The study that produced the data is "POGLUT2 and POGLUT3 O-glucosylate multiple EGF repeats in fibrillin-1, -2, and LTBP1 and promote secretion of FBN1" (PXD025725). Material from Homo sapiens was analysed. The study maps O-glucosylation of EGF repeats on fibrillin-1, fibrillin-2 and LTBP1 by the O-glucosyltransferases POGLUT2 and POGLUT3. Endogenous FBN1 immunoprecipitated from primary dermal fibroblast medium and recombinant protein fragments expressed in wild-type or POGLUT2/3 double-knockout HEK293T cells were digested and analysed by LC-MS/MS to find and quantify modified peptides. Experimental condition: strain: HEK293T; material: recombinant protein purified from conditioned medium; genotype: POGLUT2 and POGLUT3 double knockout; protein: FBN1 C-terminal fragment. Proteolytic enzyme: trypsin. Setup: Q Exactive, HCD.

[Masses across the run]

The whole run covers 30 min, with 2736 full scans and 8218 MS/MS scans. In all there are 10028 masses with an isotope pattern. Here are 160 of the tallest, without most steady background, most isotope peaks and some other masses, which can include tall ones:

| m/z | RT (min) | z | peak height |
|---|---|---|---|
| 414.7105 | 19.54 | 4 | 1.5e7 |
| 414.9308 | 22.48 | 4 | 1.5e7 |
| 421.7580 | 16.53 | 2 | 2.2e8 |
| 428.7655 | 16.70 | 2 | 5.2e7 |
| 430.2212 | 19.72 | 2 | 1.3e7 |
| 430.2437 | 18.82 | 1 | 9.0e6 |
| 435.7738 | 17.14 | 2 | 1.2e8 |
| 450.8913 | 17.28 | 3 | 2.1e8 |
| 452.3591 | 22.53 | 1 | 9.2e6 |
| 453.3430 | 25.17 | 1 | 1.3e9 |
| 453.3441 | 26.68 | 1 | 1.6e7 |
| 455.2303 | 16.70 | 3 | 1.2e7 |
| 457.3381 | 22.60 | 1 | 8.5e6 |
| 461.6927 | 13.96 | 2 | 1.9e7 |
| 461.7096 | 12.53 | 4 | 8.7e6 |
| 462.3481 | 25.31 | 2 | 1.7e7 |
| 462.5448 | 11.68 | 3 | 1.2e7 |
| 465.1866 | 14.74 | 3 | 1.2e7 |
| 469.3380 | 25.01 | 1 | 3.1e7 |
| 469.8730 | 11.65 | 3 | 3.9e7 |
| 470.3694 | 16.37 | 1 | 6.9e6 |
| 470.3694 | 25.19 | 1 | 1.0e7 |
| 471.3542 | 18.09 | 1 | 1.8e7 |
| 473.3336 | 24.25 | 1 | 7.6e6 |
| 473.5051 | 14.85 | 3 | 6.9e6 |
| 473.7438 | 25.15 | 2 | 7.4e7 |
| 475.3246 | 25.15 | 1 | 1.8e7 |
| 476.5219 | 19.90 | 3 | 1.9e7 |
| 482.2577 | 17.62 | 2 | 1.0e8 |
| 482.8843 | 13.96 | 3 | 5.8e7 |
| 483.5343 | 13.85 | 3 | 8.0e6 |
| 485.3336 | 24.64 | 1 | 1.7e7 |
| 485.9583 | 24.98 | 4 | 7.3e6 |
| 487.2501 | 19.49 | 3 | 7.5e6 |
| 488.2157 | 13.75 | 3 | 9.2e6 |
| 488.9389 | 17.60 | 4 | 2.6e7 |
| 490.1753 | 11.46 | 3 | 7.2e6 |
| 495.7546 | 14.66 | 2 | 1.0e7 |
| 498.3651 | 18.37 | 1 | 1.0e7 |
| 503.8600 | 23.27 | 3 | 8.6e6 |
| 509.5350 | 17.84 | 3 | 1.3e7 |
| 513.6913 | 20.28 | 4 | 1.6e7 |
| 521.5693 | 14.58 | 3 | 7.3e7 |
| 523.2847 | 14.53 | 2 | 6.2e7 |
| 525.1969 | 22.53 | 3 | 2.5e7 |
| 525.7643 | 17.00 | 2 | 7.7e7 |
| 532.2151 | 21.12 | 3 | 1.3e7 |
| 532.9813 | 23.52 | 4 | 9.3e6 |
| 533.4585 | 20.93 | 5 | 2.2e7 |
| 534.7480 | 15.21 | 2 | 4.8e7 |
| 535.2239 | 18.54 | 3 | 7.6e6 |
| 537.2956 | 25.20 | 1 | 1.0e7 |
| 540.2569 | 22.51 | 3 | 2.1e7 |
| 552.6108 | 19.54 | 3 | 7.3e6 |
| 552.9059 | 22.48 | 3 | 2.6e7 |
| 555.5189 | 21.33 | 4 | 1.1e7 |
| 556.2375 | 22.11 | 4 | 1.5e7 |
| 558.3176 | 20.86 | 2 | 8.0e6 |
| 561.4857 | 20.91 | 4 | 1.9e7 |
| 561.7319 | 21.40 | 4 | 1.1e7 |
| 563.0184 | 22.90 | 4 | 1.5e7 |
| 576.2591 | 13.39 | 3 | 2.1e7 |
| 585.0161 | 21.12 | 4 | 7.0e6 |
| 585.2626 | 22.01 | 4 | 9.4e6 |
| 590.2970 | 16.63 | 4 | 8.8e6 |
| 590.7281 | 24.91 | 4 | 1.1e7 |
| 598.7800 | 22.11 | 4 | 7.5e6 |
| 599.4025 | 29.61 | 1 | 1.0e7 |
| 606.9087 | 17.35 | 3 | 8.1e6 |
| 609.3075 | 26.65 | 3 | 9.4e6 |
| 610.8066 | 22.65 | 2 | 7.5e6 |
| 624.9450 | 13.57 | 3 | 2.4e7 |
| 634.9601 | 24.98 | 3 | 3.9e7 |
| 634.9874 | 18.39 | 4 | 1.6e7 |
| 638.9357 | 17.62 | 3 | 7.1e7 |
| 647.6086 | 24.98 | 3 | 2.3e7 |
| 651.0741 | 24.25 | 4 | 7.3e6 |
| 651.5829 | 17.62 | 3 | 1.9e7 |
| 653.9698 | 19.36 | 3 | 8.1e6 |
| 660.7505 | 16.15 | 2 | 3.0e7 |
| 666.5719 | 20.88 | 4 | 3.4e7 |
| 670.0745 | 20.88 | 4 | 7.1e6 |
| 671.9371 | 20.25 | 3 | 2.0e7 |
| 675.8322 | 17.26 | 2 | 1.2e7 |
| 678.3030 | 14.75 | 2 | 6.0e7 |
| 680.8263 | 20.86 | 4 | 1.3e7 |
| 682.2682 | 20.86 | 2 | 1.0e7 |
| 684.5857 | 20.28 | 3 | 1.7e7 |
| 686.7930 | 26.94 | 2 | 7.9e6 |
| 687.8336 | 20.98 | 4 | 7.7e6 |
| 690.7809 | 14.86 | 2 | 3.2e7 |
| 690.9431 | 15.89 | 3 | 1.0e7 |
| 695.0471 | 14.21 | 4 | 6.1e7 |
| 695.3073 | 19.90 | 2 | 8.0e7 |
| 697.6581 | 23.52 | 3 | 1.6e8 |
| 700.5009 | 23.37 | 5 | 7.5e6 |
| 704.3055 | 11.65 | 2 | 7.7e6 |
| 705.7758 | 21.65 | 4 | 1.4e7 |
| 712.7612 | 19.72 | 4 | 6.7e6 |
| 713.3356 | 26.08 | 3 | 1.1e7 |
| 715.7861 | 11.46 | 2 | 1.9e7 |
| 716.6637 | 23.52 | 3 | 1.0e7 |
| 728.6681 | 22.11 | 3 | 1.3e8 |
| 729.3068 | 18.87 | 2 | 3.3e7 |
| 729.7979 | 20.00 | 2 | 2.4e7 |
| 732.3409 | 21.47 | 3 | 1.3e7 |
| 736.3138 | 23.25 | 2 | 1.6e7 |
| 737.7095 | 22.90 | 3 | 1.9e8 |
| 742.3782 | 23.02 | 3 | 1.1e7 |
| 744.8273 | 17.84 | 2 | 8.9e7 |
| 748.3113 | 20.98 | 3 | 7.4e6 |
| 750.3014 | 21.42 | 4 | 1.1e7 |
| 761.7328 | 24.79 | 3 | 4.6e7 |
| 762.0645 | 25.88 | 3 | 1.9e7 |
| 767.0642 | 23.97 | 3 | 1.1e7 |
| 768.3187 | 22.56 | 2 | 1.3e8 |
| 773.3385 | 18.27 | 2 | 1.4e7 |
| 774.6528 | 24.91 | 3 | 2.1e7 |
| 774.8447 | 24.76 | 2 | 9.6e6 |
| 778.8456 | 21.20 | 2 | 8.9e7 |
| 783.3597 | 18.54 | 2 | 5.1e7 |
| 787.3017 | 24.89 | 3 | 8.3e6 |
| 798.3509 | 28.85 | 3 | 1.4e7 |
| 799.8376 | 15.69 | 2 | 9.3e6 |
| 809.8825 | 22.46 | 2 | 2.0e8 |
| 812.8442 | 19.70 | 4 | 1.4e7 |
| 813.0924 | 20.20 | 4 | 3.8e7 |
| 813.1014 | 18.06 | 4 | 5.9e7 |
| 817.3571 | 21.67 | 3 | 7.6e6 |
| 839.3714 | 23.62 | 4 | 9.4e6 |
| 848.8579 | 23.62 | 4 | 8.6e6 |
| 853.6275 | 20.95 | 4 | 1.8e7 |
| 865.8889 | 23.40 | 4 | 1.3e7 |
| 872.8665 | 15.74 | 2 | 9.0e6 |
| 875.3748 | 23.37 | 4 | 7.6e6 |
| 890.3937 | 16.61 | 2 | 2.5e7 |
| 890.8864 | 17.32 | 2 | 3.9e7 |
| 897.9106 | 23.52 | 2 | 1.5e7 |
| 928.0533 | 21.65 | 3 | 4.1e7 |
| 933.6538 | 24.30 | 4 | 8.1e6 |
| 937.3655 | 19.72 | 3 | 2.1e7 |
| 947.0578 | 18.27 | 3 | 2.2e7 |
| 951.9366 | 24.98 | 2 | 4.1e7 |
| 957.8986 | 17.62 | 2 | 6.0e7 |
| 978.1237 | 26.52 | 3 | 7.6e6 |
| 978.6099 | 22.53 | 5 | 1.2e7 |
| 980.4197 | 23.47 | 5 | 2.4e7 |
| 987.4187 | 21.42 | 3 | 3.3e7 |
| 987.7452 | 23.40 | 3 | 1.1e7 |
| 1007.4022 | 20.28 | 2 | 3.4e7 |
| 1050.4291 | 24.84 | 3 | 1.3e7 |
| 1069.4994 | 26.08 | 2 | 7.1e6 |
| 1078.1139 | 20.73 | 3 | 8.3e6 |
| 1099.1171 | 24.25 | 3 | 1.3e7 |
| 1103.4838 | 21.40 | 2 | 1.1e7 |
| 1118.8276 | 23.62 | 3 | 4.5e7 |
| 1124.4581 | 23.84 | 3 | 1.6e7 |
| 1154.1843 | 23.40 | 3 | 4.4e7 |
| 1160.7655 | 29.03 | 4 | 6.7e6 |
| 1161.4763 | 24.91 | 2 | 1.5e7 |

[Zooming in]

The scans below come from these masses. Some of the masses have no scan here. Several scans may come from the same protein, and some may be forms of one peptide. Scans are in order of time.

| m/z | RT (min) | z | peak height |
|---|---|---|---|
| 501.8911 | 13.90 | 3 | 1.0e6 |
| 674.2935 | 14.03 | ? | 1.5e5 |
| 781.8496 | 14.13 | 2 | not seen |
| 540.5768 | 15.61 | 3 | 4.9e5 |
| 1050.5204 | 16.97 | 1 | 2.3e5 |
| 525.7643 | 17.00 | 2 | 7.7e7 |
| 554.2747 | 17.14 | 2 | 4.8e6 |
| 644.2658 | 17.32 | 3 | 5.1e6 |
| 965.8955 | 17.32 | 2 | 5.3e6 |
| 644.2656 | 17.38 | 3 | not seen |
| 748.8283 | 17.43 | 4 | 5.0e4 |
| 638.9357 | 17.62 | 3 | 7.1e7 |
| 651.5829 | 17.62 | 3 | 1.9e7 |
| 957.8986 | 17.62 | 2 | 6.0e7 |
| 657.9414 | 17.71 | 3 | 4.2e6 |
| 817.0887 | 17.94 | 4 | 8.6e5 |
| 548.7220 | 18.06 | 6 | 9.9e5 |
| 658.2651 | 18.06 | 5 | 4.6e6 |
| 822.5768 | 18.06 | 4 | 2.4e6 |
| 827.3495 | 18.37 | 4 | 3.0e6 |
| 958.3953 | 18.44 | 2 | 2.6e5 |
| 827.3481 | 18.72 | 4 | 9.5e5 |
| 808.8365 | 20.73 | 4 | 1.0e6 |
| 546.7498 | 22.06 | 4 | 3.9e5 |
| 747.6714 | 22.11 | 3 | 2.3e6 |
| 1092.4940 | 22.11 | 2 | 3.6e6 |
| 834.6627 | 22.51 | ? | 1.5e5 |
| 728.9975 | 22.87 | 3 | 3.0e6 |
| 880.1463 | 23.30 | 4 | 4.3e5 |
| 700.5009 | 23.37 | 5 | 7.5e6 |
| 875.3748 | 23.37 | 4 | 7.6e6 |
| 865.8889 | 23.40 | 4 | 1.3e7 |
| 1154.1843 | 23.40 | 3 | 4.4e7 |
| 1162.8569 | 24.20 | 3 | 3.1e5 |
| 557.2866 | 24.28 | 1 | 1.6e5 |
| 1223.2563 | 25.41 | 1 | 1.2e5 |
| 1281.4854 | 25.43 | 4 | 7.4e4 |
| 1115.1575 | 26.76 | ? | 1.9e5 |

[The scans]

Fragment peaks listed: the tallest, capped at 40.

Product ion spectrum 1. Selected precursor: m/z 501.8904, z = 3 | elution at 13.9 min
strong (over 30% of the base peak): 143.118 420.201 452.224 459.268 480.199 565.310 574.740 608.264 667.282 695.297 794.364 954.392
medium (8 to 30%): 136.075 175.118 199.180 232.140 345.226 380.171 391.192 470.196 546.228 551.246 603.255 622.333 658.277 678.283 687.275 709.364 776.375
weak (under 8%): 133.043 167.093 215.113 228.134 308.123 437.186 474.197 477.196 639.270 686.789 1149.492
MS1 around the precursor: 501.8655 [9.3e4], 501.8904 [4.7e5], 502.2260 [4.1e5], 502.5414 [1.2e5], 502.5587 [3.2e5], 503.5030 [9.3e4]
Putative peptide: [Carbamidomethyl]-IGQGHC[Carbamidomethyl]VSGMGMGR
Probability: 0.60
Other contenders: IGQGH[Carbamidomethyl]C[Carbamidomethyl]VSGMGMGR (prob. 0.10)
These differ only in where the modification sits.
Annotated peaks (first sequence):
695.297,y7
143.118,a1
954.392,y9
420.201,y4
667.282,y13++
794.364,y8
608.264,y6
574.740,y11++
232.140,y2
175.118,y1
658.277,y13-H2O++
546.228,y10++
551.246,y5
133.043,imm C(cam)
215.113,y2-NH3
228.134,b2

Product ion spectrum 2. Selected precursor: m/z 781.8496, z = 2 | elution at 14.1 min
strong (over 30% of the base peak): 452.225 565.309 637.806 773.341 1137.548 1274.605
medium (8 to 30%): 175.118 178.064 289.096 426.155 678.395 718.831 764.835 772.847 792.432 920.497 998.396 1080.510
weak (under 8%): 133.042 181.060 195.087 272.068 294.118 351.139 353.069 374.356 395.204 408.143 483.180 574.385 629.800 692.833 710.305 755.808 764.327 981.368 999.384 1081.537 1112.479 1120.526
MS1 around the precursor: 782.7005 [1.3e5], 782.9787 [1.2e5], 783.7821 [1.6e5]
Putative peptide: C[Carbamidomethyl]QHGC[Carbamidomethyl]QNIIGGYR
Probability: 0.50
Other contenders: C[Carbamidomethyl]QHGC[Carbamidomethyl]QNILGGYR (prob. 0.50)
The sequence fits with Ile and with Leu.
Annotated peaks (first sequence):
637.806,y11++
1137.548,y10
452.225,y4
773.341,parent-NH3++
1274.605,y11
565.309,y5
426.155,b3
1080.510,y9
772.847,parent-H2O++
998.396,b8
175.118,y1
792.432,y7
920.497,y8
678.395,y6
289.096,b2
408.143,b3-H2O
981.368,b8-NH3
483.180,b4
395.204,y3
1120.526,y10-NH3
195.087,internal-HG
272.068,b2-NH3
133.042,a1

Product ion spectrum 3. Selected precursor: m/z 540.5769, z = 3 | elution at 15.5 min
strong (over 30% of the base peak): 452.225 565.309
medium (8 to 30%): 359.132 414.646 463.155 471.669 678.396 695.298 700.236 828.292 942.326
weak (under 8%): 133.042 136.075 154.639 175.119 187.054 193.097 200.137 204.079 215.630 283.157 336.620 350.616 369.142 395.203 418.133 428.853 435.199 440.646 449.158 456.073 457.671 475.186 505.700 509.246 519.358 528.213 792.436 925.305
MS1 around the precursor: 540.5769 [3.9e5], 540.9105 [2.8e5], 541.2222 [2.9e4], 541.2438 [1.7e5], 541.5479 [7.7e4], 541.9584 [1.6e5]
Putative peptide: [Carbamidomethyl]-C[Carbamidomethyl]QHGC[Carbamidomethyl]QNIIGGYR
Probability: 0.25
Other contenders: [Carbamidomethyl]-C[Carbamidomethyl]QHGC[Carbamidomethyl]QNILGGYR (prob. 0.25); C[Carbamidomethyl]QH[Carbamidomethyl]GC[Carbamidomethyl]QNIIGGYR (prob. 0.20)
Annotated peaks (first sequence):
565.309,y5
452.225,y4
942.326,b7
471.669,b7++
414.646,b6++
463.155,b7-NH3++
828.292,b6
700.236,b5
678.396,y6
435.199,y4-NH3
175.119,y1
925.305,b7-NH3
136.075,imm Y
350.616,b5++
792.436,y7
528.213,b8++
133.042,imm C(cam)
395.203,y3
283.157,y5++

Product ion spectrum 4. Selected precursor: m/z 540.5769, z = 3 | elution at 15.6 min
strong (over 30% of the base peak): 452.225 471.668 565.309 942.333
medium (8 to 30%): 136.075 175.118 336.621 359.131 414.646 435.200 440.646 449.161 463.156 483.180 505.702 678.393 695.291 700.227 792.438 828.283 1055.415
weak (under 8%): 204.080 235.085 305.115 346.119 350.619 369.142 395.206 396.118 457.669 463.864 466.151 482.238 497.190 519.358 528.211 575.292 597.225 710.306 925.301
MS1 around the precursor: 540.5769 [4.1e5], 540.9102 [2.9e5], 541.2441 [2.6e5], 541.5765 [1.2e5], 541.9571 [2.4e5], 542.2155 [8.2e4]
Putative peptide: [Carbamidomethyl]-C[Carbamidomethyl]QHGC[Carbamidomethyl]QNIIGGYR
Probability: 0.35
Other contenders: [Carbamidomethyl]-C[Carbamidomethyl]QHGC[Carbamidomethyl]QNILGGYR (prob. 0.35)
The sequence fits with Ile and with Leu.
Annotated peaks (first sequence):
565.309,y5
452.225,y4
942.333,b7
471.668,b7++
414.646,b6++
700.227,b5
828.283,b6
463.156,b7-NH3++
678.393,y6
175.118,y1
136.075,imm Y
483.180,b3
792.438,y7
1055.415,b8
435.200,y4-NH3
528.211,b8++
925.301,b7-NH3
395.206,y3
466.151,b3-NH3
350.619,b5++
346.119,b2

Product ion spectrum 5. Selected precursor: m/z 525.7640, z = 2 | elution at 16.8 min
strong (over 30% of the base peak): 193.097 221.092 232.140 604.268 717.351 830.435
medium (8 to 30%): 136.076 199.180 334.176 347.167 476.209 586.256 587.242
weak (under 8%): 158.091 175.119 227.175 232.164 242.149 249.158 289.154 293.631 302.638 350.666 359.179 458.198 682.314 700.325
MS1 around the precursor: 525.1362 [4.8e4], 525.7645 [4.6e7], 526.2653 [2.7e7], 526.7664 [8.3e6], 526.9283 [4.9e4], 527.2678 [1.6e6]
Putative peptide: GYILQEDGR
Probability: 0.99
Annotated peaks:
717.351,y6
604.268,y5
193.097,a2
221.092,b2
232.140,y2
830.435,y7
334.176,b3
476.209,y4
136.076,imm Y
587.242,y5-NH3
199.180,internal-IL-CO
586.256,y5-H2O
347.167,y3
227.175,internal-IL
175.119,y1
242.149,internal-LQ
359.179,y6++
293.631,y5-H2O++
158.091,y1-NH3
350.666,y6-NH3++
458.198,y4-H2O
700.325,y6-NH3
302.638,y5++

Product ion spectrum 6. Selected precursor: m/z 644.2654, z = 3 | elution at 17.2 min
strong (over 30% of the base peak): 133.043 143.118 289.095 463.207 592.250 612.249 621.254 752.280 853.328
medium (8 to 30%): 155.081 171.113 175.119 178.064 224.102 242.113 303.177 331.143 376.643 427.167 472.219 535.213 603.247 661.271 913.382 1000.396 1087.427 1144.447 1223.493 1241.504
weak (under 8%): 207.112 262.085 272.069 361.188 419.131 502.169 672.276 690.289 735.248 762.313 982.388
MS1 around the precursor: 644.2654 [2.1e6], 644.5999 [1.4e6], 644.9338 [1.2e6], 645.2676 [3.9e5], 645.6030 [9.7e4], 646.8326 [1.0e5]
Putative peptide: unassigned

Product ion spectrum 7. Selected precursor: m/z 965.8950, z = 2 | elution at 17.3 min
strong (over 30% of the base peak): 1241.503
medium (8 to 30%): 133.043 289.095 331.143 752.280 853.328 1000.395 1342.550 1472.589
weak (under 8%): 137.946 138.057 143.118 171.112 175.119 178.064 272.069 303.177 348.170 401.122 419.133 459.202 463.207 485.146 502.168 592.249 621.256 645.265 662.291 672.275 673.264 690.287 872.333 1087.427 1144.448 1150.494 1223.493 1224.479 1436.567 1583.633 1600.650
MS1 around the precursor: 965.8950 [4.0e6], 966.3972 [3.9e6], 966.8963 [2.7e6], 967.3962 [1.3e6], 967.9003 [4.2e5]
Putative peptide: no confident match

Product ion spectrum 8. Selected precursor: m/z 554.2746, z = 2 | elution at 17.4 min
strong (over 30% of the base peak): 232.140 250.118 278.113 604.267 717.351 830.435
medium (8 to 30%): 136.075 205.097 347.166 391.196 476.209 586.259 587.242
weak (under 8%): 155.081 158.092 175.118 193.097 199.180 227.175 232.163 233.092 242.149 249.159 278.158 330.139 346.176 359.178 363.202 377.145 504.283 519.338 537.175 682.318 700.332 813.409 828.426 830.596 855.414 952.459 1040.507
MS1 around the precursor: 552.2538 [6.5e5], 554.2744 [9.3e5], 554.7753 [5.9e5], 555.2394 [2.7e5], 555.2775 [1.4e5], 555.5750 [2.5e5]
Against scan 5, this peptide measures about 57.02 Da heavier. Shared peaks include scan 5's y1, y2, y3, y4, y5, y6, y6++ and y7. Moved by the same mass: scan 5's b2 to 278.113, b3 to 391.196.
Putative peptide: [Carbamidomethyl]-GYILQEDGR
Probability: 0.70
Annotated peaks:
250.118,a2
278.113,b2
717.351,y6
830.435,y7
604.267,y5
232.140,y2
391.196,b3
136.075,imm Y
476.209,y4
347.166,y3
587.242,y5-NH3
586.259,y5-H2O
199.180,internal-IL-CO
175.118,y1
242.149,internal-LQ
363.202,a3
158.092,y1-NH3
227.175,internal-IL
359.178,y6++
504.283,b4
330.139,y3-NH3
813.409,y7-NH3

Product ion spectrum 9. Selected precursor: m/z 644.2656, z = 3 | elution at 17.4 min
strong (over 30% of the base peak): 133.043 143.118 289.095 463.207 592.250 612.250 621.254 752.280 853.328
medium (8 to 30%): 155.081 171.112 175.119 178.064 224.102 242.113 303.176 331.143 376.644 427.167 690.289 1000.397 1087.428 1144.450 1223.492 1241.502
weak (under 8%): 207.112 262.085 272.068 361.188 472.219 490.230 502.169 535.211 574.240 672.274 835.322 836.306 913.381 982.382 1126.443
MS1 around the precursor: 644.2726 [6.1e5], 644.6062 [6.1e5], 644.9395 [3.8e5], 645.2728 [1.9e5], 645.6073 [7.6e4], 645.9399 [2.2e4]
Putative peptide: no reliable match

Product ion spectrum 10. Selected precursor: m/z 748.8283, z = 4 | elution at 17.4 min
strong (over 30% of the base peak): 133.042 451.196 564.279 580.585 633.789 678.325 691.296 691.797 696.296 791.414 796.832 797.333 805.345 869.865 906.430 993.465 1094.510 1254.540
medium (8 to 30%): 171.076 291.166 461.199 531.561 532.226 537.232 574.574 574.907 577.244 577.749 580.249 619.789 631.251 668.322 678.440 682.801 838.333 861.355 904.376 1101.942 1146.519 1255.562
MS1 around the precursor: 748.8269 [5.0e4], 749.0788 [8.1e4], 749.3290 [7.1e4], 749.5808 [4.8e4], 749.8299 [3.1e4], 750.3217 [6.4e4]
Putative peptide: PGFTQHHTSC[Carbamidomethyl]IDNNEC[Carbamidomethyl]TSDINLC[Carbamidomethyl]GSK
Probability: 0.90
Annotated peaks:
678.325,y6
805.345,b14++
696.296,b18+++
993.465,b9
1094.510,y10
869.865,b15++
451.196,y4
906.430,b8
791.414,y7
797.333,y14-H2O++
1254.540,y11
691.797,b12++ 13C
691.296,b12++
564.279,y5
133.042,imm C(cam)
633.789,b11++
580.585,b15+++ 13C
796.832,b14-NH3++
580.249,b15+++
861.355,b15-NH3++
577.749,b10++ 13C
577.244,b10++
537.232,b14+++
668.322,b6
682.801,b12-NH3++
291.166,y3
461.199,b12+++

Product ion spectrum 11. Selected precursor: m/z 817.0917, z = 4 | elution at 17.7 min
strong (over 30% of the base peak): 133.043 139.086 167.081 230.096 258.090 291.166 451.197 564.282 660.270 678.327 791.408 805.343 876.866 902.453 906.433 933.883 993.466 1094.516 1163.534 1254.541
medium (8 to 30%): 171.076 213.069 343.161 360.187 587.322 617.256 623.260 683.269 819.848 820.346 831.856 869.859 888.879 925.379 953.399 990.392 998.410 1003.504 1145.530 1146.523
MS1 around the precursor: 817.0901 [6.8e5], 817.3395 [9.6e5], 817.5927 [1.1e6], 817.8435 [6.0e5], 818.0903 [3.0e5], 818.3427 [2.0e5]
Putative peptide: no confident match

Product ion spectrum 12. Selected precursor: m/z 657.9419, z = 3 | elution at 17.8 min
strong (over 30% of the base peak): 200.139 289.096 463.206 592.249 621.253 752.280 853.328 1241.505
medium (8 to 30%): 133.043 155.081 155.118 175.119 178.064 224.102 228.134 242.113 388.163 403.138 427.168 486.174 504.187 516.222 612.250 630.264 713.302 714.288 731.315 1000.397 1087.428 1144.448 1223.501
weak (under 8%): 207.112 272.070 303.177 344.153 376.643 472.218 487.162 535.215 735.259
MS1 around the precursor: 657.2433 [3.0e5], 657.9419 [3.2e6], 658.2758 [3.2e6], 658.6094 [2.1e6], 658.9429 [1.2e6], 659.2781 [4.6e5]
Putative peptide: [Carbamidomethyl]-GIC[Carbamidomethyl]QNTPGSFTC[Carbamidomethyl]EC[Carbamidomethyl]QR
Probability: 0.70
Annotated peaks:
200.139,a2
853.328,y6
752.280,y5
1241.505,y10
592.249,y4
621.253,y10++
289.096,internal-C[Carbamidomethyl]Q
463.206,y3
1000.397,y7
228.134,b2
1144.448,y9
731.315,b6
504.187,internal-C[Carbamidomethyl]QNT
1087.428,y8
612.250,b5-H2O
403.138,internal-C[Carbamidomethyl]QN
133.043,imm C(cam)
1223.501,y10-H2O
242.113,internal-PGS
388.163,b3
427.168,y6++
630.264,b5
713.302,b6-H2O
175.119,y1
714.288,b6-NH3
155.081,internal-PG
224.102,internal-PGS-H2O
516.222,b4
535.215,y8-H2O++
376.643,y5++
344.153,internal-QNT
735.259,y5-NH3
303.177,y2

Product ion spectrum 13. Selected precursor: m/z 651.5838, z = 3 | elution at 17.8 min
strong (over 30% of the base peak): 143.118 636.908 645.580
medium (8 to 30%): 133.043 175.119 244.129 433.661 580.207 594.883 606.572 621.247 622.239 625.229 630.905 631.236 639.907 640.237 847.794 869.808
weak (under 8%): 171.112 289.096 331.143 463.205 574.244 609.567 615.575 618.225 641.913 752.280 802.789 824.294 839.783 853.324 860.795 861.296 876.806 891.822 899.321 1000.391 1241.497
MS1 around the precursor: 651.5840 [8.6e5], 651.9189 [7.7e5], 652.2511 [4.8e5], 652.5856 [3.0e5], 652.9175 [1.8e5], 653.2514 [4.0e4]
Putative peptide: no confident match

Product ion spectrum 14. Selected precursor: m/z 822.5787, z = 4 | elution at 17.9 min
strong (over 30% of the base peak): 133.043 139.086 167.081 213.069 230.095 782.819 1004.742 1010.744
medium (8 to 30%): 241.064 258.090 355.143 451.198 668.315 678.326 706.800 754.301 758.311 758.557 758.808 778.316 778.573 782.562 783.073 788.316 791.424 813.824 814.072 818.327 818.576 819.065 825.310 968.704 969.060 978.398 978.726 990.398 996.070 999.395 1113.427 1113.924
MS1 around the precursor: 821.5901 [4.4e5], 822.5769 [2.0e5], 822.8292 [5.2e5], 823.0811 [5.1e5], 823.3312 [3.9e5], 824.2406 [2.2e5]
Putative peptide: C[Carbamidomethyl]PPGFTQHHTSC[Carbamidomethyl]IDNNEC[Carbamidomethyl]TSDINLC[Carbamidomethyl]GSK, carrying a calcium ion in place of two protons (+37.947 Da) at an undetermined site
Probability: 0.40
Annotated peaks:
1010.744,y26+++
230.095,a2
133.043,a1
978.726,y25+++ 13C
818.576,parent-NH3++++ 13C
758.557,y26++++ 13C
818.327,parent-NH3++++
258.090,b2
678.326,y6
1113.924,y19++ 13C
758.808,y26++++ 13C2
791.424,y7
758.311,y26++++
825.310,y14++
451.198,y4
978.398,y25+++
668.315,internal-PGFTQH
355.143,b3
1113.427,y19++
788.316,y20+++

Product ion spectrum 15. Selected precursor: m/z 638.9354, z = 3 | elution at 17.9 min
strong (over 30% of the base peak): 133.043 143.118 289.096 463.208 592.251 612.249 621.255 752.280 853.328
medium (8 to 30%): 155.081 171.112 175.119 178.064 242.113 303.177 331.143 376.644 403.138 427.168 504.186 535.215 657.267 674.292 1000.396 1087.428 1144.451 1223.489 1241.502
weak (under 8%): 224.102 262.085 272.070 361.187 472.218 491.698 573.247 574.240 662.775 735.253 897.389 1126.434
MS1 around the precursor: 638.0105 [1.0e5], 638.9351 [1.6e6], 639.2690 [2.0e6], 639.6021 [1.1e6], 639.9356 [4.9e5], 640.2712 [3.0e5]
Putative peptide: GIC[Carbamidomethyl]QNTPGSFTC[Carbamidomethyl]EC[Carbamidomethyl]QR
Probability: 0.99
Annotated peaks:
752.280,y5
853.328,y6
621.255,y10++
143.118,a2
592.251,y4
133.043,imm C(cam)
463.208,y3
612.249,y10-H2O++
289.096,internal-C[Carbamidomethyl]Q
1000.396,y7
1144.451,y9
1241.502,y10
171.112,b2
331.143,b3
175.119,y1
1087.428,y8
1223.489,y10-H2O
403.138,internal-C[Carbamidomethyl]QN
674.292,b6
504.186,internal-C[Carbamidomethyl]QNT
155.081,internal-PG
242.113,internal-PGS
657.267,b6-NH3
376.644,y5++
427.168,y6++
303.177,y2
535.215,y8-H2O++
491.698,y7-H2O++
1126.434,y9-H2O
662.775,y11-H2O++
574.240,y4-H2O
735.253,y5-NH3
262.085,internal-TC[Carbamidomethyl]
897.389,b9-H2O
573.247,b5
224.102,internal-PGS-H2O

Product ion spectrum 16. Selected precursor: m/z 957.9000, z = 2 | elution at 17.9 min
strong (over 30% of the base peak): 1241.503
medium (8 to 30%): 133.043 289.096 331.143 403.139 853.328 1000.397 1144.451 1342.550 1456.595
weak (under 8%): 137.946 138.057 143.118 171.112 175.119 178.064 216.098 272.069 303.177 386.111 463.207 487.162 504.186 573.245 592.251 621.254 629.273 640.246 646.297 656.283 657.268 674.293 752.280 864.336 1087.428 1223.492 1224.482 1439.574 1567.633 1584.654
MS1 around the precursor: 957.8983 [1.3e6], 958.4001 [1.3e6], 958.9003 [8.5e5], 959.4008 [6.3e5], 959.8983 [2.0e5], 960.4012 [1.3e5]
The same neutral mass as scan 15, at another charge and at about the same time. The peaks in common include scan 15's y4, y5, y6, y7, y8, y9, y10 and y10++.
Putative peptide: GIC[Carbamidomethyl]QNTPGSFTC[Carbamidomethyl]EC[Carbamidomethyl]QR
Probability: 0.99
Annotated peaks:
1241.503,y10
289.096,internal-C[Carbamidomethyl]Q
1342.550,y11
1456.595,y12
133.043,imm C(cam)
853.328,y6
331.143,b3
1144.451,y9
1000.397,y7
403.139,internal-C[Carbamidomethyl]QN
463.207,y3
752.280,y5
657.268,b6-NH3
674.293,b6
504.186,internal-C[Carbamidomethyl]QNT
1087.428,y8
1439.574,y12-NH3
621.254,y10++
1224.482,y10-NH3
143.118,a2
592.251,y4
175.119,y1
656.283,b6-H2O
216.098,internal-NT
171.112,b2
864.336,y14-NH3++
303.177,y2
1223.492,y10-H2O
1584.654,y13
1567.633,y13-NH3
646.297,a6
573.245,b5

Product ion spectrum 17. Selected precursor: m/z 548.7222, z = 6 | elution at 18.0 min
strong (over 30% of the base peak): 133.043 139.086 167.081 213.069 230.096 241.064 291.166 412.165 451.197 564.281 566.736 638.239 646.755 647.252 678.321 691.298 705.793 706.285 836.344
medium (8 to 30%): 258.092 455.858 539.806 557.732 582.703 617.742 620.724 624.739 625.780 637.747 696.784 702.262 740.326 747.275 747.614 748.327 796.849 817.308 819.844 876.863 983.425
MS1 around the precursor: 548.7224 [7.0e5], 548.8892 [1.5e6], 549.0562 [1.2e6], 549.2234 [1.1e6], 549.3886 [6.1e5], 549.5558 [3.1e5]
Putative peptide: C[Carbamidomethyl]PPGFTQHHTSC[Carbamidomethyl]IDNNEC[Carbamidomethyl]TSDINLC[Carbamidomethyl]GSK with a calcium ion in place of two protons (+37.947 Da); the site is not settled
Probability: 0.40
Annotated peaks:
133.043,a1
451.197,y4
230.096,a2
647.252,y11++ 13C
646.755,y11++
412.165,b4
566.736,y10++
678.321,y6
564.281,y5
291.166,y3
638.239,y11-NH3++
705.793,b12++
876.863,b15++
557.732,y10-H2O++
819.844,b14++
696.784,b12-H2O++
637.747,y11-H2O++
625.780,b11++
702.262,y12-H2O++
258.092,b2

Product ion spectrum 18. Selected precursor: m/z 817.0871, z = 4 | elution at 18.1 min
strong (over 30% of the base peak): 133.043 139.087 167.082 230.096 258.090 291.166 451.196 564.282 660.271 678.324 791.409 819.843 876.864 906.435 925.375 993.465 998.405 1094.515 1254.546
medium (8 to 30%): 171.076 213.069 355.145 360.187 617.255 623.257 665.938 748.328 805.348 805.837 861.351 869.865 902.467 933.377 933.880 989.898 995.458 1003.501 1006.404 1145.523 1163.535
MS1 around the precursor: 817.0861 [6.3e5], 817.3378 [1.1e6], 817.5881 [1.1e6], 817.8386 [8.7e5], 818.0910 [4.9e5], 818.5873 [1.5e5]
Putative peptide: no reliable match

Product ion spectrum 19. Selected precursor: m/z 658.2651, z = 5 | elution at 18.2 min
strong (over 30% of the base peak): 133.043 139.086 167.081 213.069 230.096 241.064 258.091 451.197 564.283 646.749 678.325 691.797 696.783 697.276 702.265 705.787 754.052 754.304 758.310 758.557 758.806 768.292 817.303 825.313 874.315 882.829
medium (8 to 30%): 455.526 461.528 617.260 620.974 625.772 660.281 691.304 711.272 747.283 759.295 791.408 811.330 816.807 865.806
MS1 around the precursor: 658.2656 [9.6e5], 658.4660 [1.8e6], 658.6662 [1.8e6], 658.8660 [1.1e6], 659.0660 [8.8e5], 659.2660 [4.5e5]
Putative peptide: C[Carbamidomethyl]PPGFTQHHTSC[Carbamidomethyl]IDNNEC[Carbamidomethyl]TSDINLC[Carbamidomethyl]GSK with a calcium ion in place of two protons (+37.947 Da); the site is not settled
Probability: 0.40
Annotated peaks:
133.043,a1
230.096,a2
678.325,y6
882.829,y15++
825.313,y14++
451.197,y4
705.787,b12++
768.292,y13++
564.283,y5
874.315,y15-NH3++
817.303,y14-NH3++ 13C
697.276,b12-NH3++
696.783,b12-H2O++
702.265,y12-H2O++
258.091,b2
791.408,y7
711.272,y12++
660.281,b6
816.807,y14-NH3++
617.260,b11-NH3++
811.330,b14-NH3++
625.772,b11++
759.295,y13-H2O++

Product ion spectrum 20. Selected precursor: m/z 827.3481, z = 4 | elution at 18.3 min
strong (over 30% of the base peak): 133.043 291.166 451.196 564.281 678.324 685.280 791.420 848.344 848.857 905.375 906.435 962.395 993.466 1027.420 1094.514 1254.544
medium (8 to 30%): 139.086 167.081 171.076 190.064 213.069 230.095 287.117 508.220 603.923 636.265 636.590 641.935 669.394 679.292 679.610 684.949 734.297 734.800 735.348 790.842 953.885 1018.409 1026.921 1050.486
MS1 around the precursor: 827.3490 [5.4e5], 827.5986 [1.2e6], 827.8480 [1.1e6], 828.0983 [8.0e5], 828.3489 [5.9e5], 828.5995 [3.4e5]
Putative peptide: C[Carbamidomethyl]PPGFTQHH[Carbamidomethyl]TSC[Carbamidomethyl]IDNNEC[Carbamidomethyl]TSDINLC[Carbamidomethyl]GSK
Probability: 0.30
Other contenders: C[Carbamidomethyl]PPGFTQH[Carbamidomethyl]HTSC[Carbamidomethyl]IDNNEC[Carbamidomethyl]TSDINLC[Carbamidomethyl]GSK (prob. 0.30); [Carbamidomethyl]-C[Carbamidomethyl]PPGFTQHHTSC[Carbamidomethyl]IDNNEC[Carbamidomethyl]TSDINLC[Carbamidomethyl]GSK (prob. 0.10)
These differ only in where the modification sits.
Annotated peaks (first sequence):
678.324,y6
993.466,y9
1094.514,y10
906.435,y8
451.196,y4
1254.544,y11
133.043,a1
1027.420,b17++ 13C
291.166,y3
564.281,y5
905.375,b15++
962.395,b16++
685.280,b17+++ 13C
230.095,a2
1026.921,b17++
641.935,b16+++
734.800,b12++ 13C
684.949,b17+++
790.842,b13++
953.885,b16-NH3++
1018.409,b17-NH3++
734.297,b12++
603.923,b15+++

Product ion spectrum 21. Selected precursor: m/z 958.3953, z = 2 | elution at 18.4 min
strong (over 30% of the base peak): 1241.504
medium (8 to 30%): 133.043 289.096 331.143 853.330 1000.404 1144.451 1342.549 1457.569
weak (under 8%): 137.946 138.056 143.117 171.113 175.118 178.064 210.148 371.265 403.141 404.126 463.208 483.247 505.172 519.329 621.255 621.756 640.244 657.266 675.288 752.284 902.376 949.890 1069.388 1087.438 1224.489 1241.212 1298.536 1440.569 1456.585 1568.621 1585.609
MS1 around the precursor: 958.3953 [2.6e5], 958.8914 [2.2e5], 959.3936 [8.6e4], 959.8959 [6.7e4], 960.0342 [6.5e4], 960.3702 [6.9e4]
Compared with scan 16, this peptide measures about 0.99 Da heavier. Shared peaks include scan 16's y5, y6, y7, y8, y9, y10, y10++ and y11. Moved by the same mass: scan 16's y12 to 1457.569.
Putative peptide: GIC[Carbamidomethyl]QN[Deamidated]TPGSFTC[Carbamidomethyl]EC[Carbamidomethyl]QR
Probability: 0.95
Annotated peaks:
1241.504,y10
289.096,internal-C[Carbamidomethyl]Q
1342.549,y11
133.043,imm C(cam)
1457.569,y12
853.330,y6
1144.451,y9
331.143,b3
1000.404,y7
175.118,y1
463.208,y3
404.126,internal-C[Carbamidomethyl]QN[Deamidated]
657.266,b6-H2O
752.284,y5
1087.438,y8
1224.489,y10-NH3
143.117,a2
621.255,y10++
171.113,b2
505.172,internal-C[Carbamidomethyl]QN[Deamidated]T
1568.621,y13-NH3

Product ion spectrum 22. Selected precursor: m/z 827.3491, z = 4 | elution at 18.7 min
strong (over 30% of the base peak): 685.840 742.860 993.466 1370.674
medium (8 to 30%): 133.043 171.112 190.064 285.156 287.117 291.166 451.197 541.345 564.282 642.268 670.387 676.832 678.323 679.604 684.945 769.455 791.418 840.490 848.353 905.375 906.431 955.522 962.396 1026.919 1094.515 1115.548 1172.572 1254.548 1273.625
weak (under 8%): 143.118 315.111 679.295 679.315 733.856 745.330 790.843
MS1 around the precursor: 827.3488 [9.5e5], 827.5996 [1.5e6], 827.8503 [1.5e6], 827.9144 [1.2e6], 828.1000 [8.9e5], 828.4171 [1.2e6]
Putative peptide: [Carbamidomethyl]-C[Carbamidomethyl]PPGFTQHHTSC[Carbamidomethyl]IDNNEC[Carbamidomethyl]TSDINLC[Carbamidomethyl]GSK
Probability: 0.50
Other contenders: C[Carbamidomethyl]PPGFTQH[Carbamidomethyl]HTSC[Carbamidomethyl]IDNNEC[Carbamidomethyl]TSDINLC[Carbamidomethyl]GSK (prob. 0.10); C[Carbamidomethyl]PPGFTQHH[Carbamidomethyl]TSC[Carbamidomethyl]IDNNEC[Carbamidomethyl]TSDINLC[Carbamidomethyl]GSK (prob. 0.10)
These differ only in where the modification sits.
Annotated peaks (first sequence):
993.466,y9
678.323,y6
1094.515,y10
451.197,y4
1254.548,y11
906.431,y8
287.117,a2
905.375,b15++
190.064,a1
291.166,y3
848.353,b14++
564.282,y5
1026.919,b17++
133.043,imm C(cam)
962.396,b16++
684.945,b17+++
790.843,b13++
315.111,b2

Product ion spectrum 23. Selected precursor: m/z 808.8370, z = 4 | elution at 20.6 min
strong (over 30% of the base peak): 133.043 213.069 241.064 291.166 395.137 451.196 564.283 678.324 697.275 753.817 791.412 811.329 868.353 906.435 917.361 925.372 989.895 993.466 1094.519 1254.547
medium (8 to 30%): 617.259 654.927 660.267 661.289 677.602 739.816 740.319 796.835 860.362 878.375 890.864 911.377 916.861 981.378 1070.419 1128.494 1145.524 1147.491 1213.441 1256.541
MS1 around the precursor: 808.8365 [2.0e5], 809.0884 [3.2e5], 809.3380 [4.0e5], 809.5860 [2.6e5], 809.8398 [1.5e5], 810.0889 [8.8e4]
Relative to scan 10, this peptide measures about 240.03 Da heavier. Shared peaks include scan 10's y3, y4, y5, y6, y7, y10 and y11. Shifted by that mass, divided by the ion's charge: that scan's b10++ to 697.275 (b12++ here), b11++ to 753.817 (b13++ here), b12++ to 811.329 (b14++ here), b14++ to 925.372 (b16++ here), b15++ to 989.895 (b17++ here).
Putative peptide: C[Pyro-carbamidomethyl]PPGFTQHHTSC[Carbamidomethyl]IDNNEC[Carbamidomethyl]TSDINLC[Carbamidomethyl]GSK
Probability: 0.75
Annotated peaks:
993.466,y9
678.324,y6
868.353,b15++
925.372,b16++
906.435,y8
1094.519,y10
811.329,b14++
989.895,b17++
451.196,y4
213.069,a2
133.043,imm C(cam)
791.412,y7
564.283,y5
241.064,b2
697.275,b12++
753.817,b13++
1254.547,y11
291.166,y3
917.361,b16-NH3++ 13C
395.137,b4
916.861,b16-NH3++
740.319,y13-H2O++
617.259,b11++
660.267,b17+++

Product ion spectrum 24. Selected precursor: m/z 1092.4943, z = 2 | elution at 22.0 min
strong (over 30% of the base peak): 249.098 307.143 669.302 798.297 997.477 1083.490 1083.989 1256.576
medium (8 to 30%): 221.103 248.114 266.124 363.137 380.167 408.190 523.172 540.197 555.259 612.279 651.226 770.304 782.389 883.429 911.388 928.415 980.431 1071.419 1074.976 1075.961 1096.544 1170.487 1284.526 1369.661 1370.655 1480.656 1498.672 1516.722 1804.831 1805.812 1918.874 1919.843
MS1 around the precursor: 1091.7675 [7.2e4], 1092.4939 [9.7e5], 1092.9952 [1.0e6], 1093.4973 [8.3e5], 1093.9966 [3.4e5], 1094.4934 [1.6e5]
Putative peptide: QHNC[Carbamidomethyl]QFLC[Carbamidomethyl]VNTIGGFTC[Carbamidomethyl]K
Probability: 0.50
Other contenders: QHNC[Carbamidomethyl]QFLC[Carbamidomethyl]VNTLGGFTC[Carbamidomethyl]K (prob. 0.50)
The sequence fits with Ile and with Leu.
Annotated peaks (first sequence):
669.302,y6
1083.989,parent-NH3++
1083.490,parent-H2O++
1256.576,y11
798.297,b6-NH3
997.477,y9
249.098,b2-NH3
307.143,y2
408.190,y3
651.226,b5-NH3
248.114,b2-H2O
612.279,y5
266.124,b2
1516.722,y13
1370.655,y12 13C
1369.661,y12
363.137,b3-NH3
911.388,b7-NH3
883.429,y8
782.389,y7
1096.544,y10
1918.874,y16
523.172,b4-NH3
1804.831,y15
928.415,b7
540.197,b4
555.259,y4
1071.419,b8-NH3
380.167,b3
1284.526,b10-NH3
1170.487,b9-NH3

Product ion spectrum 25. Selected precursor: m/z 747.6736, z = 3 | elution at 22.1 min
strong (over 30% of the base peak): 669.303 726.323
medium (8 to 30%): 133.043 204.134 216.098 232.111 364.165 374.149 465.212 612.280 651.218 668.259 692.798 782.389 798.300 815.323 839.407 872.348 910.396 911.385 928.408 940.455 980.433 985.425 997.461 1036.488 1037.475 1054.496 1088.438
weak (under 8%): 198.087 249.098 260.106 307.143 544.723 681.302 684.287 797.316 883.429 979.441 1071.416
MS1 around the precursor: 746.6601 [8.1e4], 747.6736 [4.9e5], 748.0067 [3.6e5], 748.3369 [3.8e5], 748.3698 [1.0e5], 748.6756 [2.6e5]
Putative peptide: no confident match

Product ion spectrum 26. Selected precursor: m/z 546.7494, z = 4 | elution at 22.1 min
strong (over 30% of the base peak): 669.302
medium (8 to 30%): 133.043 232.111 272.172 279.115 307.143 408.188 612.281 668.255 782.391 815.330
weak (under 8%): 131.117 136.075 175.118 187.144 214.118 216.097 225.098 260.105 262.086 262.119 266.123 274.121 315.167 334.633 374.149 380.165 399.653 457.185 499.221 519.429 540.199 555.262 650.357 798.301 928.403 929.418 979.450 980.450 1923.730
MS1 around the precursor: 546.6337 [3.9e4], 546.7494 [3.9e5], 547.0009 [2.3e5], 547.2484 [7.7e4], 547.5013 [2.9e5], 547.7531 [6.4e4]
Putative peptide: QHNC[Carbamidomethyl]QFLC[Carbamidomethyl]VNTIGGFTC[Carbamidomethyl]K
Probability: 0.50
Other contenders: QHNC[Carbamidomethyl]QFLC[Carbamidomethyl]VNTLGGFTC[Carbamidomethyl]K (prob. 0.50)
The sequence fits with Ile and with Leu.
Annotated peaks (first sequence):
669.302,y6
307.143,y2
133.043,imm C(cam)
815.330,b6
232.111,internal-C[Carbamidomethyl]V-CO
408.188,y3
612.281,y5
782.391,y7
668.255,b5
798.301,b6-NH3
980.450,y9-NH3
540.199,b4
262.086,b4-NH3++
274.121,internal-LC[Carbamidomethyl]
399.653,b6-NH3++
928.403,b7
555.262,y4
380.165,b3
260.105,internal-C[Carbamidomethyl]V
315.167,internal-VNT
334.633,b5++
216.097,internal-NT
262.119,internal-GGF
266.123,b2
214.118,internal-VN
979.450,y9-H2O
374.149,internal-C[Carbamidomethyl]VN

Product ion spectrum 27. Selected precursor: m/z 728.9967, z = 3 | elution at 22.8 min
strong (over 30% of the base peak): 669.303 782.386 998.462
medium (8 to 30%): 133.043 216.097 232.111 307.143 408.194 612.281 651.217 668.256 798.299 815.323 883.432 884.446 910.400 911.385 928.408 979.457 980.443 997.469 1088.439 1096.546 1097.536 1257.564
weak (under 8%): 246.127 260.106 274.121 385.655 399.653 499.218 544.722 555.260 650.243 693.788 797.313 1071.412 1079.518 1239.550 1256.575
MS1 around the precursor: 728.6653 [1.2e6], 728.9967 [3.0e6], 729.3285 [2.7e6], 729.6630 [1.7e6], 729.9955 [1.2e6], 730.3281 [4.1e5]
Putative peptide: QHNC[Carbamidomethyl]QFLC[Carbamidomethyl]VNTIGGFTC[Carbamidomethyl]K at M+1
Probability: 0.90
Annotated peaks:
669.303,y6
782.386,y7
997.469,y9
133.043,imm C(cam)
883.432,y8
307.143,y2
928.408,b7
815.323,b6
798.299,b6-NH3
408.194,y3
980.443,y9-NH3
612.281,y5
911.385,b7-NH3
232.111,internal-C[Carbamidomethyl]V-CO
668.256,b5
979.457,y9-H2O
1088.439,b8
1096.546,y10
910.400,b7-H2O
216.097,internal-NT
797.313,b6-H2O
555.260,y4
1079.518,y10-NH3
1256.575,y11
260.106,internal-C[Carbamidomethyl]V
399.653,b6-NH3++
274.121,internal-LC[Carbamidomethyl]
544.722,b8++
1071.412,b8-NH3
1239.550,y11-NH3
246.127,internal-LC[Carbamidomethyl]-CO
650.243,b5-H2O

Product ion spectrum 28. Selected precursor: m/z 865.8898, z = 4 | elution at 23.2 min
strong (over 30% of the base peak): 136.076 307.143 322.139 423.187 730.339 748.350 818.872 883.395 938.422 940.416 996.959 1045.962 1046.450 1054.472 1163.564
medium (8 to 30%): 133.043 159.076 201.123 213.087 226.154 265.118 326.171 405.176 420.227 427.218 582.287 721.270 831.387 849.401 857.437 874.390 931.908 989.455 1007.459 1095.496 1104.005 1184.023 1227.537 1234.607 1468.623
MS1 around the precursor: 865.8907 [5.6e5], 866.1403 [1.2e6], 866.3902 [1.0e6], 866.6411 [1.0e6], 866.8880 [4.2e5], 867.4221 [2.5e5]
Putative peptide: TGYTPDITGTSC[Carbamidomethyl]VDLNEC[Carbamidomethyl]NQAPKPC[Carbamidomethyl]NFIC[Carbamidomethyl]K
Probability: 0.99
Annotated peaks:
940.416,y15++
1054.472,y17++
136.076,imm Y
1163.564,y9
938.422,y7
307.143,y2
423.187,b4
818.872,y13++
883.395,y14++
322.139,b3
996.959,y16++
748.350,b7
1045.962,y17-NH3++
730.339,b7-H2O
1104.005,y18++
405.176,b4-H2O
1234.607,y10
213.087,internal-PD
133.043,imm C(cam)
427.218,internal-TPDI
326.171,internal-PDI
159.076,b2
1007.459,b10
989.455,b10-H2O
226.154,internal-PK
931.908,y15-NH3++
1227.537,y20++
265.118,internal-YT
1184.023,y19++
582.287,y9++
849.401,b8
831.387,b8-H2O
1095.496,y18-NH3++
1468.623,b14
874.390,y14-H2O++
420.227,y3

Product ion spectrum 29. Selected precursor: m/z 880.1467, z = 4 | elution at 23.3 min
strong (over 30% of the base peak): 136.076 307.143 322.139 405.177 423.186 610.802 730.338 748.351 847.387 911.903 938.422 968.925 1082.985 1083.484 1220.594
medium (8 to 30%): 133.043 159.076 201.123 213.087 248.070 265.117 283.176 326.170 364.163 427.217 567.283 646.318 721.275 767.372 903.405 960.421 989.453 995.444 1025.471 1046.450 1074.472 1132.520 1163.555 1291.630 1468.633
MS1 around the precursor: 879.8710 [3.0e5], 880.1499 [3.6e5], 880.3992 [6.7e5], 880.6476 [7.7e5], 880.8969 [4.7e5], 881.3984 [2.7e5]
Compared with scan 28, the neutral mass is about 57.03 Da heavier. The peaks in common include scan 28's b2, b3, b4, b7, b14, y2 and y7. Shifted by that mass, divided by the ion's charge: scan 28's y9 to 1220.594, y9++ to 610.802, y10 to 1291.630, y13++ to 847.387, y14++ to 911.903.
Putative peptide: TGYTPDITGTSC[Carbamidomethyl]VDLNEC[Carbamidomethyl]NQAPK[Carbamidomethyl]PC[Carbamidomethyl]NFIC[Carbamidomethyl]K
Probability: 0.70
Annotated peaks:
136.076,imm Y
938.422,y7
1220.594,y9
1083.484,y17++ 13C
968.925,y15++
423.186,b4
322.139,b3
307.143,y2
1082.985,y17++
847.387,y13++
911.903,y14++
748.351,b7
610.802,y9++
730.338,b7-H2O
405.177,b4-H2O
1291.630,y10
213.087,internal-PD
133.043,imm C(cam)
265.117,internal-YT
1074.472,y17-NH3++
1025.471,y16++
1468.633,b14
427.217,internal-TPDI
326.170,internal-PDI
903.405,y14-NH3++
1132.520,y18++
159.076,b2
248.070,internal-SC[Carbamidomethyl]
283.176,internal-PK[Carbamidomethyl]
767.372,y12++
989.453,b10-H2O
960.421,y15-NH3++
646.318,y10++

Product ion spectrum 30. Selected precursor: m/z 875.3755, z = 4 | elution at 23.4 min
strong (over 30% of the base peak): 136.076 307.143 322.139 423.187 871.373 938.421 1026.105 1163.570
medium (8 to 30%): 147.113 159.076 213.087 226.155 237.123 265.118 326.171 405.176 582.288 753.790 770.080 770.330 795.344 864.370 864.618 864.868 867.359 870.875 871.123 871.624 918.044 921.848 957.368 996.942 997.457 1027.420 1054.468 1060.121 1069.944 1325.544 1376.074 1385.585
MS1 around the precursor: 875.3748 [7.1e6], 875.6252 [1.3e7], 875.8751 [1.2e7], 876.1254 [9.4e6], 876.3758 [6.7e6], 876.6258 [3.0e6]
Putative peptide: TGYTPDITGTSC[Carbamidomethyl]VDLNEC[Carbamidomethyl]NQAPKPC[Carbamidomethyl]NFIC[Carbamidomethyl]K + a potassium ion in place of a proton (+37.956 Da) (site open)
Probability: 0.40
Annotated peaks:
136.076,imm Y
307.143,y2
322.139,b3
938.421,y7
1163.570,y9
1026.105,y26+++
871.373,parent-NH3++++ 13C
423.187,b4
871.624,parent-NH3++++ 13C2
213.087,internal-PD
405.176,b4-H2O
871.123,parent-NH3++++
265.118,internal-YT
159.076,b2
870.875,parent-H2O++++
147.113,y1
582.288,y9++
1376.074,y23++
226.155,internal-PK
326.171,internal-PDI
237.123,internal-YT-CO
1325.544,y22++

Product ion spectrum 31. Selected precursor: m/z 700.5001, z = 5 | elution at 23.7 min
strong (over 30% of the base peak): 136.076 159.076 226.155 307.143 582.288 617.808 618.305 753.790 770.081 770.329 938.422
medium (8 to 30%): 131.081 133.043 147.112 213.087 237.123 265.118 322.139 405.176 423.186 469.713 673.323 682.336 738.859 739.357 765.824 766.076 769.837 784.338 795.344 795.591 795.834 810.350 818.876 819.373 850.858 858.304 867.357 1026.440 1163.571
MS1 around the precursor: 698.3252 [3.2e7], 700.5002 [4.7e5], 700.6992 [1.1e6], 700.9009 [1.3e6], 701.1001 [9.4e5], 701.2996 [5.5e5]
Putative peptide: TGYTPDITGTSC[Carbamidomethyl]VDLNEC[Carbamidomethyl]NQAPKPC[Carbamidomethyl]NFIC[Carbamidomethyl]K, carrying a calcium ion in place of two protons (+37.947 Da) at an undetermined site
Probability: 0.40
Annotated peaks:
136.076,imm Y
938.422,y7
582.288,y9++
618.305,y10++ 13C
307.143,y2
617.808,y10++
159.076,b2
226.155,internal-PK
322.139,b3
739.357,y12++ 13C
673.323,y11-NH3++
1163.571,y9
738.859,y12++
423.186,b4
131.081,a2
265.118,internal-YT
213.087,internal-PD
819.373,y13++ 13C
469.713,y7++
147.112,y1
133.043,imm C(cam)
810.350,y13-NH3++
237.123,internal-YT-CO
818.876,y13++
405.176,b4-H2O

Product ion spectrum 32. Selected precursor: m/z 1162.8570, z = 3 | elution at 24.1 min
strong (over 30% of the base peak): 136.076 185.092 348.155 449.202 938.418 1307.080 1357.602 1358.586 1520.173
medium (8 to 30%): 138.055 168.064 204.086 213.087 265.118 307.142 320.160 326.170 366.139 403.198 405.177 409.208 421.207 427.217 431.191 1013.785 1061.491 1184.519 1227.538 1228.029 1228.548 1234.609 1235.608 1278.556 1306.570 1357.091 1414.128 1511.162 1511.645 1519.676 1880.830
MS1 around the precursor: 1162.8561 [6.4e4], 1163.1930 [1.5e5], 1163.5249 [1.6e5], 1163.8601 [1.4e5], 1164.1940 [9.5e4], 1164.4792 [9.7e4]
Putative peptide: [Delta:H(2)C(2)]-TGYTPDITGTSC[Carbamidomethyl]VDLNEC[Carbamidomethyl]NQAPKPC[Carbamidomethyl]NFIC[Carbamidomethyl]K
Probability: 0.40
Annotated peaks:
348.155,b3
185.092,b2
449.202,b4
1357.602,y23++ 13C
938.418,y7
1307.080,y22++ 13C
136.076,imm Y
213.087,internal-PD
1519.676,y26++
427.217,internal-TPDI
1228.029,y20++ 13C
307.142,y2
1357.091,y23++
1511.162,y26-NH3++
431.191,b4-H2O
421.207,a4
326.170,internal-PDI
320.160,a3
265.118,internal-YT
1306.570,y22++
1235.608,y10 13C
1234.609,y10
403.198,y3-NH3
1227.538,y20++

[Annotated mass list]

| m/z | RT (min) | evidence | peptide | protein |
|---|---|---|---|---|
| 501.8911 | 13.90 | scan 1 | [Carbamidomethyl]-IGQGHC[Carbamidomethyl]VSGMGMGR (uncertain) | FBN1, if the peptide is right |
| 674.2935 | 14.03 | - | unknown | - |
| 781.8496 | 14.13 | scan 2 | C[Carbamidomethyl]QHGC[Carbamidomethyl]QNIIGGYR (I or L uncertain) | FBN1 (or a close relative) |
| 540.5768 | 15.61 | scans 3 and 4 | [Carbamidomethyl]-C[Carbamidomethyl]QHGC[Carbamidomethyl]QNIIGGYR (only a guess) | FBN1 (or a close relative), if the peptide is right |
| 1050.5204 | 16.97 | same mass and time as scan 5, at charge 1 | GYILQEDGR | FBN1 |
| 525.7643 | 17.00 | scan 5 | GYILQEDGR | FBN1 |
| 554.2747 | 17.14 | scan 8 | [Carbamidomethyl]-GYILQEDGR (uncertain) | FBN1, if the peptide is right |
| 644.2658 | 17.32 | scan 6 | unknown | - |
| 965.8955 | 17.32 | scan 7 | unknown | - |
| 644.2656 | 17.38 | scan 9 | unknown | - |
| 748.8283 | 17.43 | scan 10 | PGFTQHHTSC[Carbamidomethyl]IDNNEC[Carbamidomethyl]TSDINLC[Carbamidomethyl]GSK | FBN1 |
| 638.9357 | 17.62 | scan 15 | GIC[Carbamidomethyl]QNTPGSFTC[Carbamidomethyl]EC[Carbamidomethyl]QR | FBN1 |
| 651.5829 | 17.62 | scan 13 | unknown | - |
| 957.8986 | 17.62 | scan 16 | GIC[Carbamidomethyl]QNTPGSFTC[Carbamidomethyl]EC[Carbamidomethyl]QR | FBN1 |
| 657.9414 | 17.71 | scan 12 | [Carbamidomethyl]-GIC[Carbamidomethyl]QNTPGSFTC[Carbamidomethyl]EC[Carbamidomethyl]QR (uncertain) | FBN1, if the peptide is right |
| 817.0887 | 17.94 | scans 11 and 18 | unknown | - |
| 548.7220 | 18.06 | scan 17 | C[Carbamidomethyl]PPGFTQHHTSC[Carbamidomethyl]IDNNEC[Carbamidomethyl]TSDINLC[Carbamidomethyl]GSK plus a calcium ion in place of two protons (+37.947 Da), site not determined (only a guess) | FBN1, if the peptide is right |
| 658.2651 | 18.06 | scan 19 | C[Carbamidomethyl]PPGFTQHHTSC[Carbamidomethyl]IDNNEC[Carbamidomethyl]TSDINLC[Carbamidomethyl]GSK with a calcium ion in place of two protons (+37.947 Da) (unlocalised) (only a guess) | FBN1, if the peptide is right |
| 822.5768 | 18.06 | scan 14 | C[Carbamidomethyl]PPGFTQHHTSC[Carbamidomethyl]IDNNEC[Carbamidomethyl]TSDINLC[Carbamidomethyl]GSK with a calcium ion in place of two protons (+37.947 Da); the site is not settled (only a guess) | FBN1, if the peptide is right |
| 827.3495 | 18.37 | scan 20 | C[Carbamidomethyl]PPGFTQHH[Carbamidomethyl]TSC[Carbamidomethyl]IDNNEC[Carbamidomethyl]TSDINLC[Carbamidomethyl]GSK (only a guess) | FBN1, if the peptide is right |
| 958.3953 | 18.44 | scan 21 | GIC[Carbamidomethyl]QN[Deamidated]TPGSFTC[Carbamidomethyl]EC[Carbamidomethyl]QR | FBN1 |
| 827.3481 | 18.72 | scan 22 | [Carbamidomethyl]-C[Carbamidomethyl]PPGFTQHHTSC[Carbamidomethyl]IDNNEC[Carbamidomethyl]TSDINLC[Carbamidomethyl]GSK (only a guess) | FBN1, if the peptide is right |
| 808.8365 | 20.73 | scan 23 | C[Pyro-carbamidomethyl]PPGFTQHHTSC[Carbamidomethyl]IDNNEC[Carbamidomethyl]TSDINLC[Carbamidomethyl]GSK (uncertain) | FBN1, if the peptide is right |
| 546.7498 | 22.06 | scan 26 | QHNC[Carbamidomethyl]QFLC[Carbamidomethyl]VNTIGGFTC[Carbamidomethyl]K (I or L uncertain) | FBN1 (or a close relative) |
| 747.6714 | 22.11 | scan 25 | unknown | - |
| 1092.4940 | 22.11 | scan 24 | QHNC[Carbamidomethyl]QFLC[Carbamidomethyl]VNTIGGFTC[Carbamidomethyl]K (I or L uncertain) | FBN1 (or a close relative) |
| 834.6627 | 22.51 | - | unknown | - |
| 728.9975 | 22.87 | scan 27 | QHNC[Carbamidomethyl]QFLC[Carbamidomethyl]VNTIGGFTC[Carbamidomethyl]K at M+1 | FBN1 (or a close relative) |
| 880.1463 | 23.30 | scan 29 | TGYTPDITGTSC[Carbamidomethyl]VDLNEC[Carbamidomethyl]NQAPK[Carbamidomethyl]PC[Carbamidomethyl]NFIC[Carbamidomethyl]K (uncertain) | FBN1, if the peptide is right |
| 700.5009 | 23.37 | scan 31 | TGYTPDITGTSC[Carbamidomethyl]VDLNEC[Carbamidomethyl]NQAPKPC[Carbamidomethyl]NFIC[Carbamidomethyl]K and a calcium ion in place of two protons (+37.947 Da), position not fixed by the fragments (only a guess) | FBN1, if the peptide is right |
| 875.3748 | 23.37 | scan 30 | TGYTPDITGTSC[Carbamidomethyl]VDLNEC[Carbamidomethyl]NQAPKPC[Carbamidomethyl]NFIC[Carbamidomethyl]K and a potassium ion in place of a proton (+37.956 Da), position not fixed by the fragments (only a guess) | FBN1, if the peptide is right |
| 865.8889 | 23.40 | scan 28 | TGYTPDITGTSC[Carbamidomethyl]VDLNEC[Carbamidomethyl]NQAPKPC[Carbamidomethyl]NFIC[Carbamidomethyl]K | FBN1 |
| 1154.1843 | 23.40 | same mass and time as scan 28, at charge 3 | TGYTPDITGTSC[Carbamidomethyl]VDLNEC[Carbamidomethyl]NQAPKPC[Carbamidomethyl]NFIC[Carbamidomethyl]K | FBN1 |
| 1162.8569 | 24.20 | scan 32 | [Delta:H(2)C(2)]-TGYTPDITGTSC[Carbamidomethyl]VDLNEC[Carbamidomethyl]NQAPKPC[Carbamidomethyl]NFIC[Carbamidomethyl]K (only a guess) | FBN1, if the peptide is right |
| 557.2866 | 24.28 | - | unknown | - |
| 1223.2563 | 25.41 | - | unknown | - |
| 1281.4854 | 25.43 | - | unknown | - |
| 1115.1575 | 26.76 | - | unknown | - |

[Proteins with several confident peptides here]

- Scans 2, 5, 10, 15, 16, 21, 24, 26, 27 and 28: 6 peptides of Fibrillin-1 (FBN1, P35555). These scans cover residues 2431-2460, 2473-2481, 2493-2510, 2513-2554 and 2577-2589 of its 2871 residues. 2 of the peptides could also come from a close relative. Scans 1, 3, 4, 8, 12, 14, 17, 19, 20, 22, 23, 29, 30, 31 and 32 may belong here too.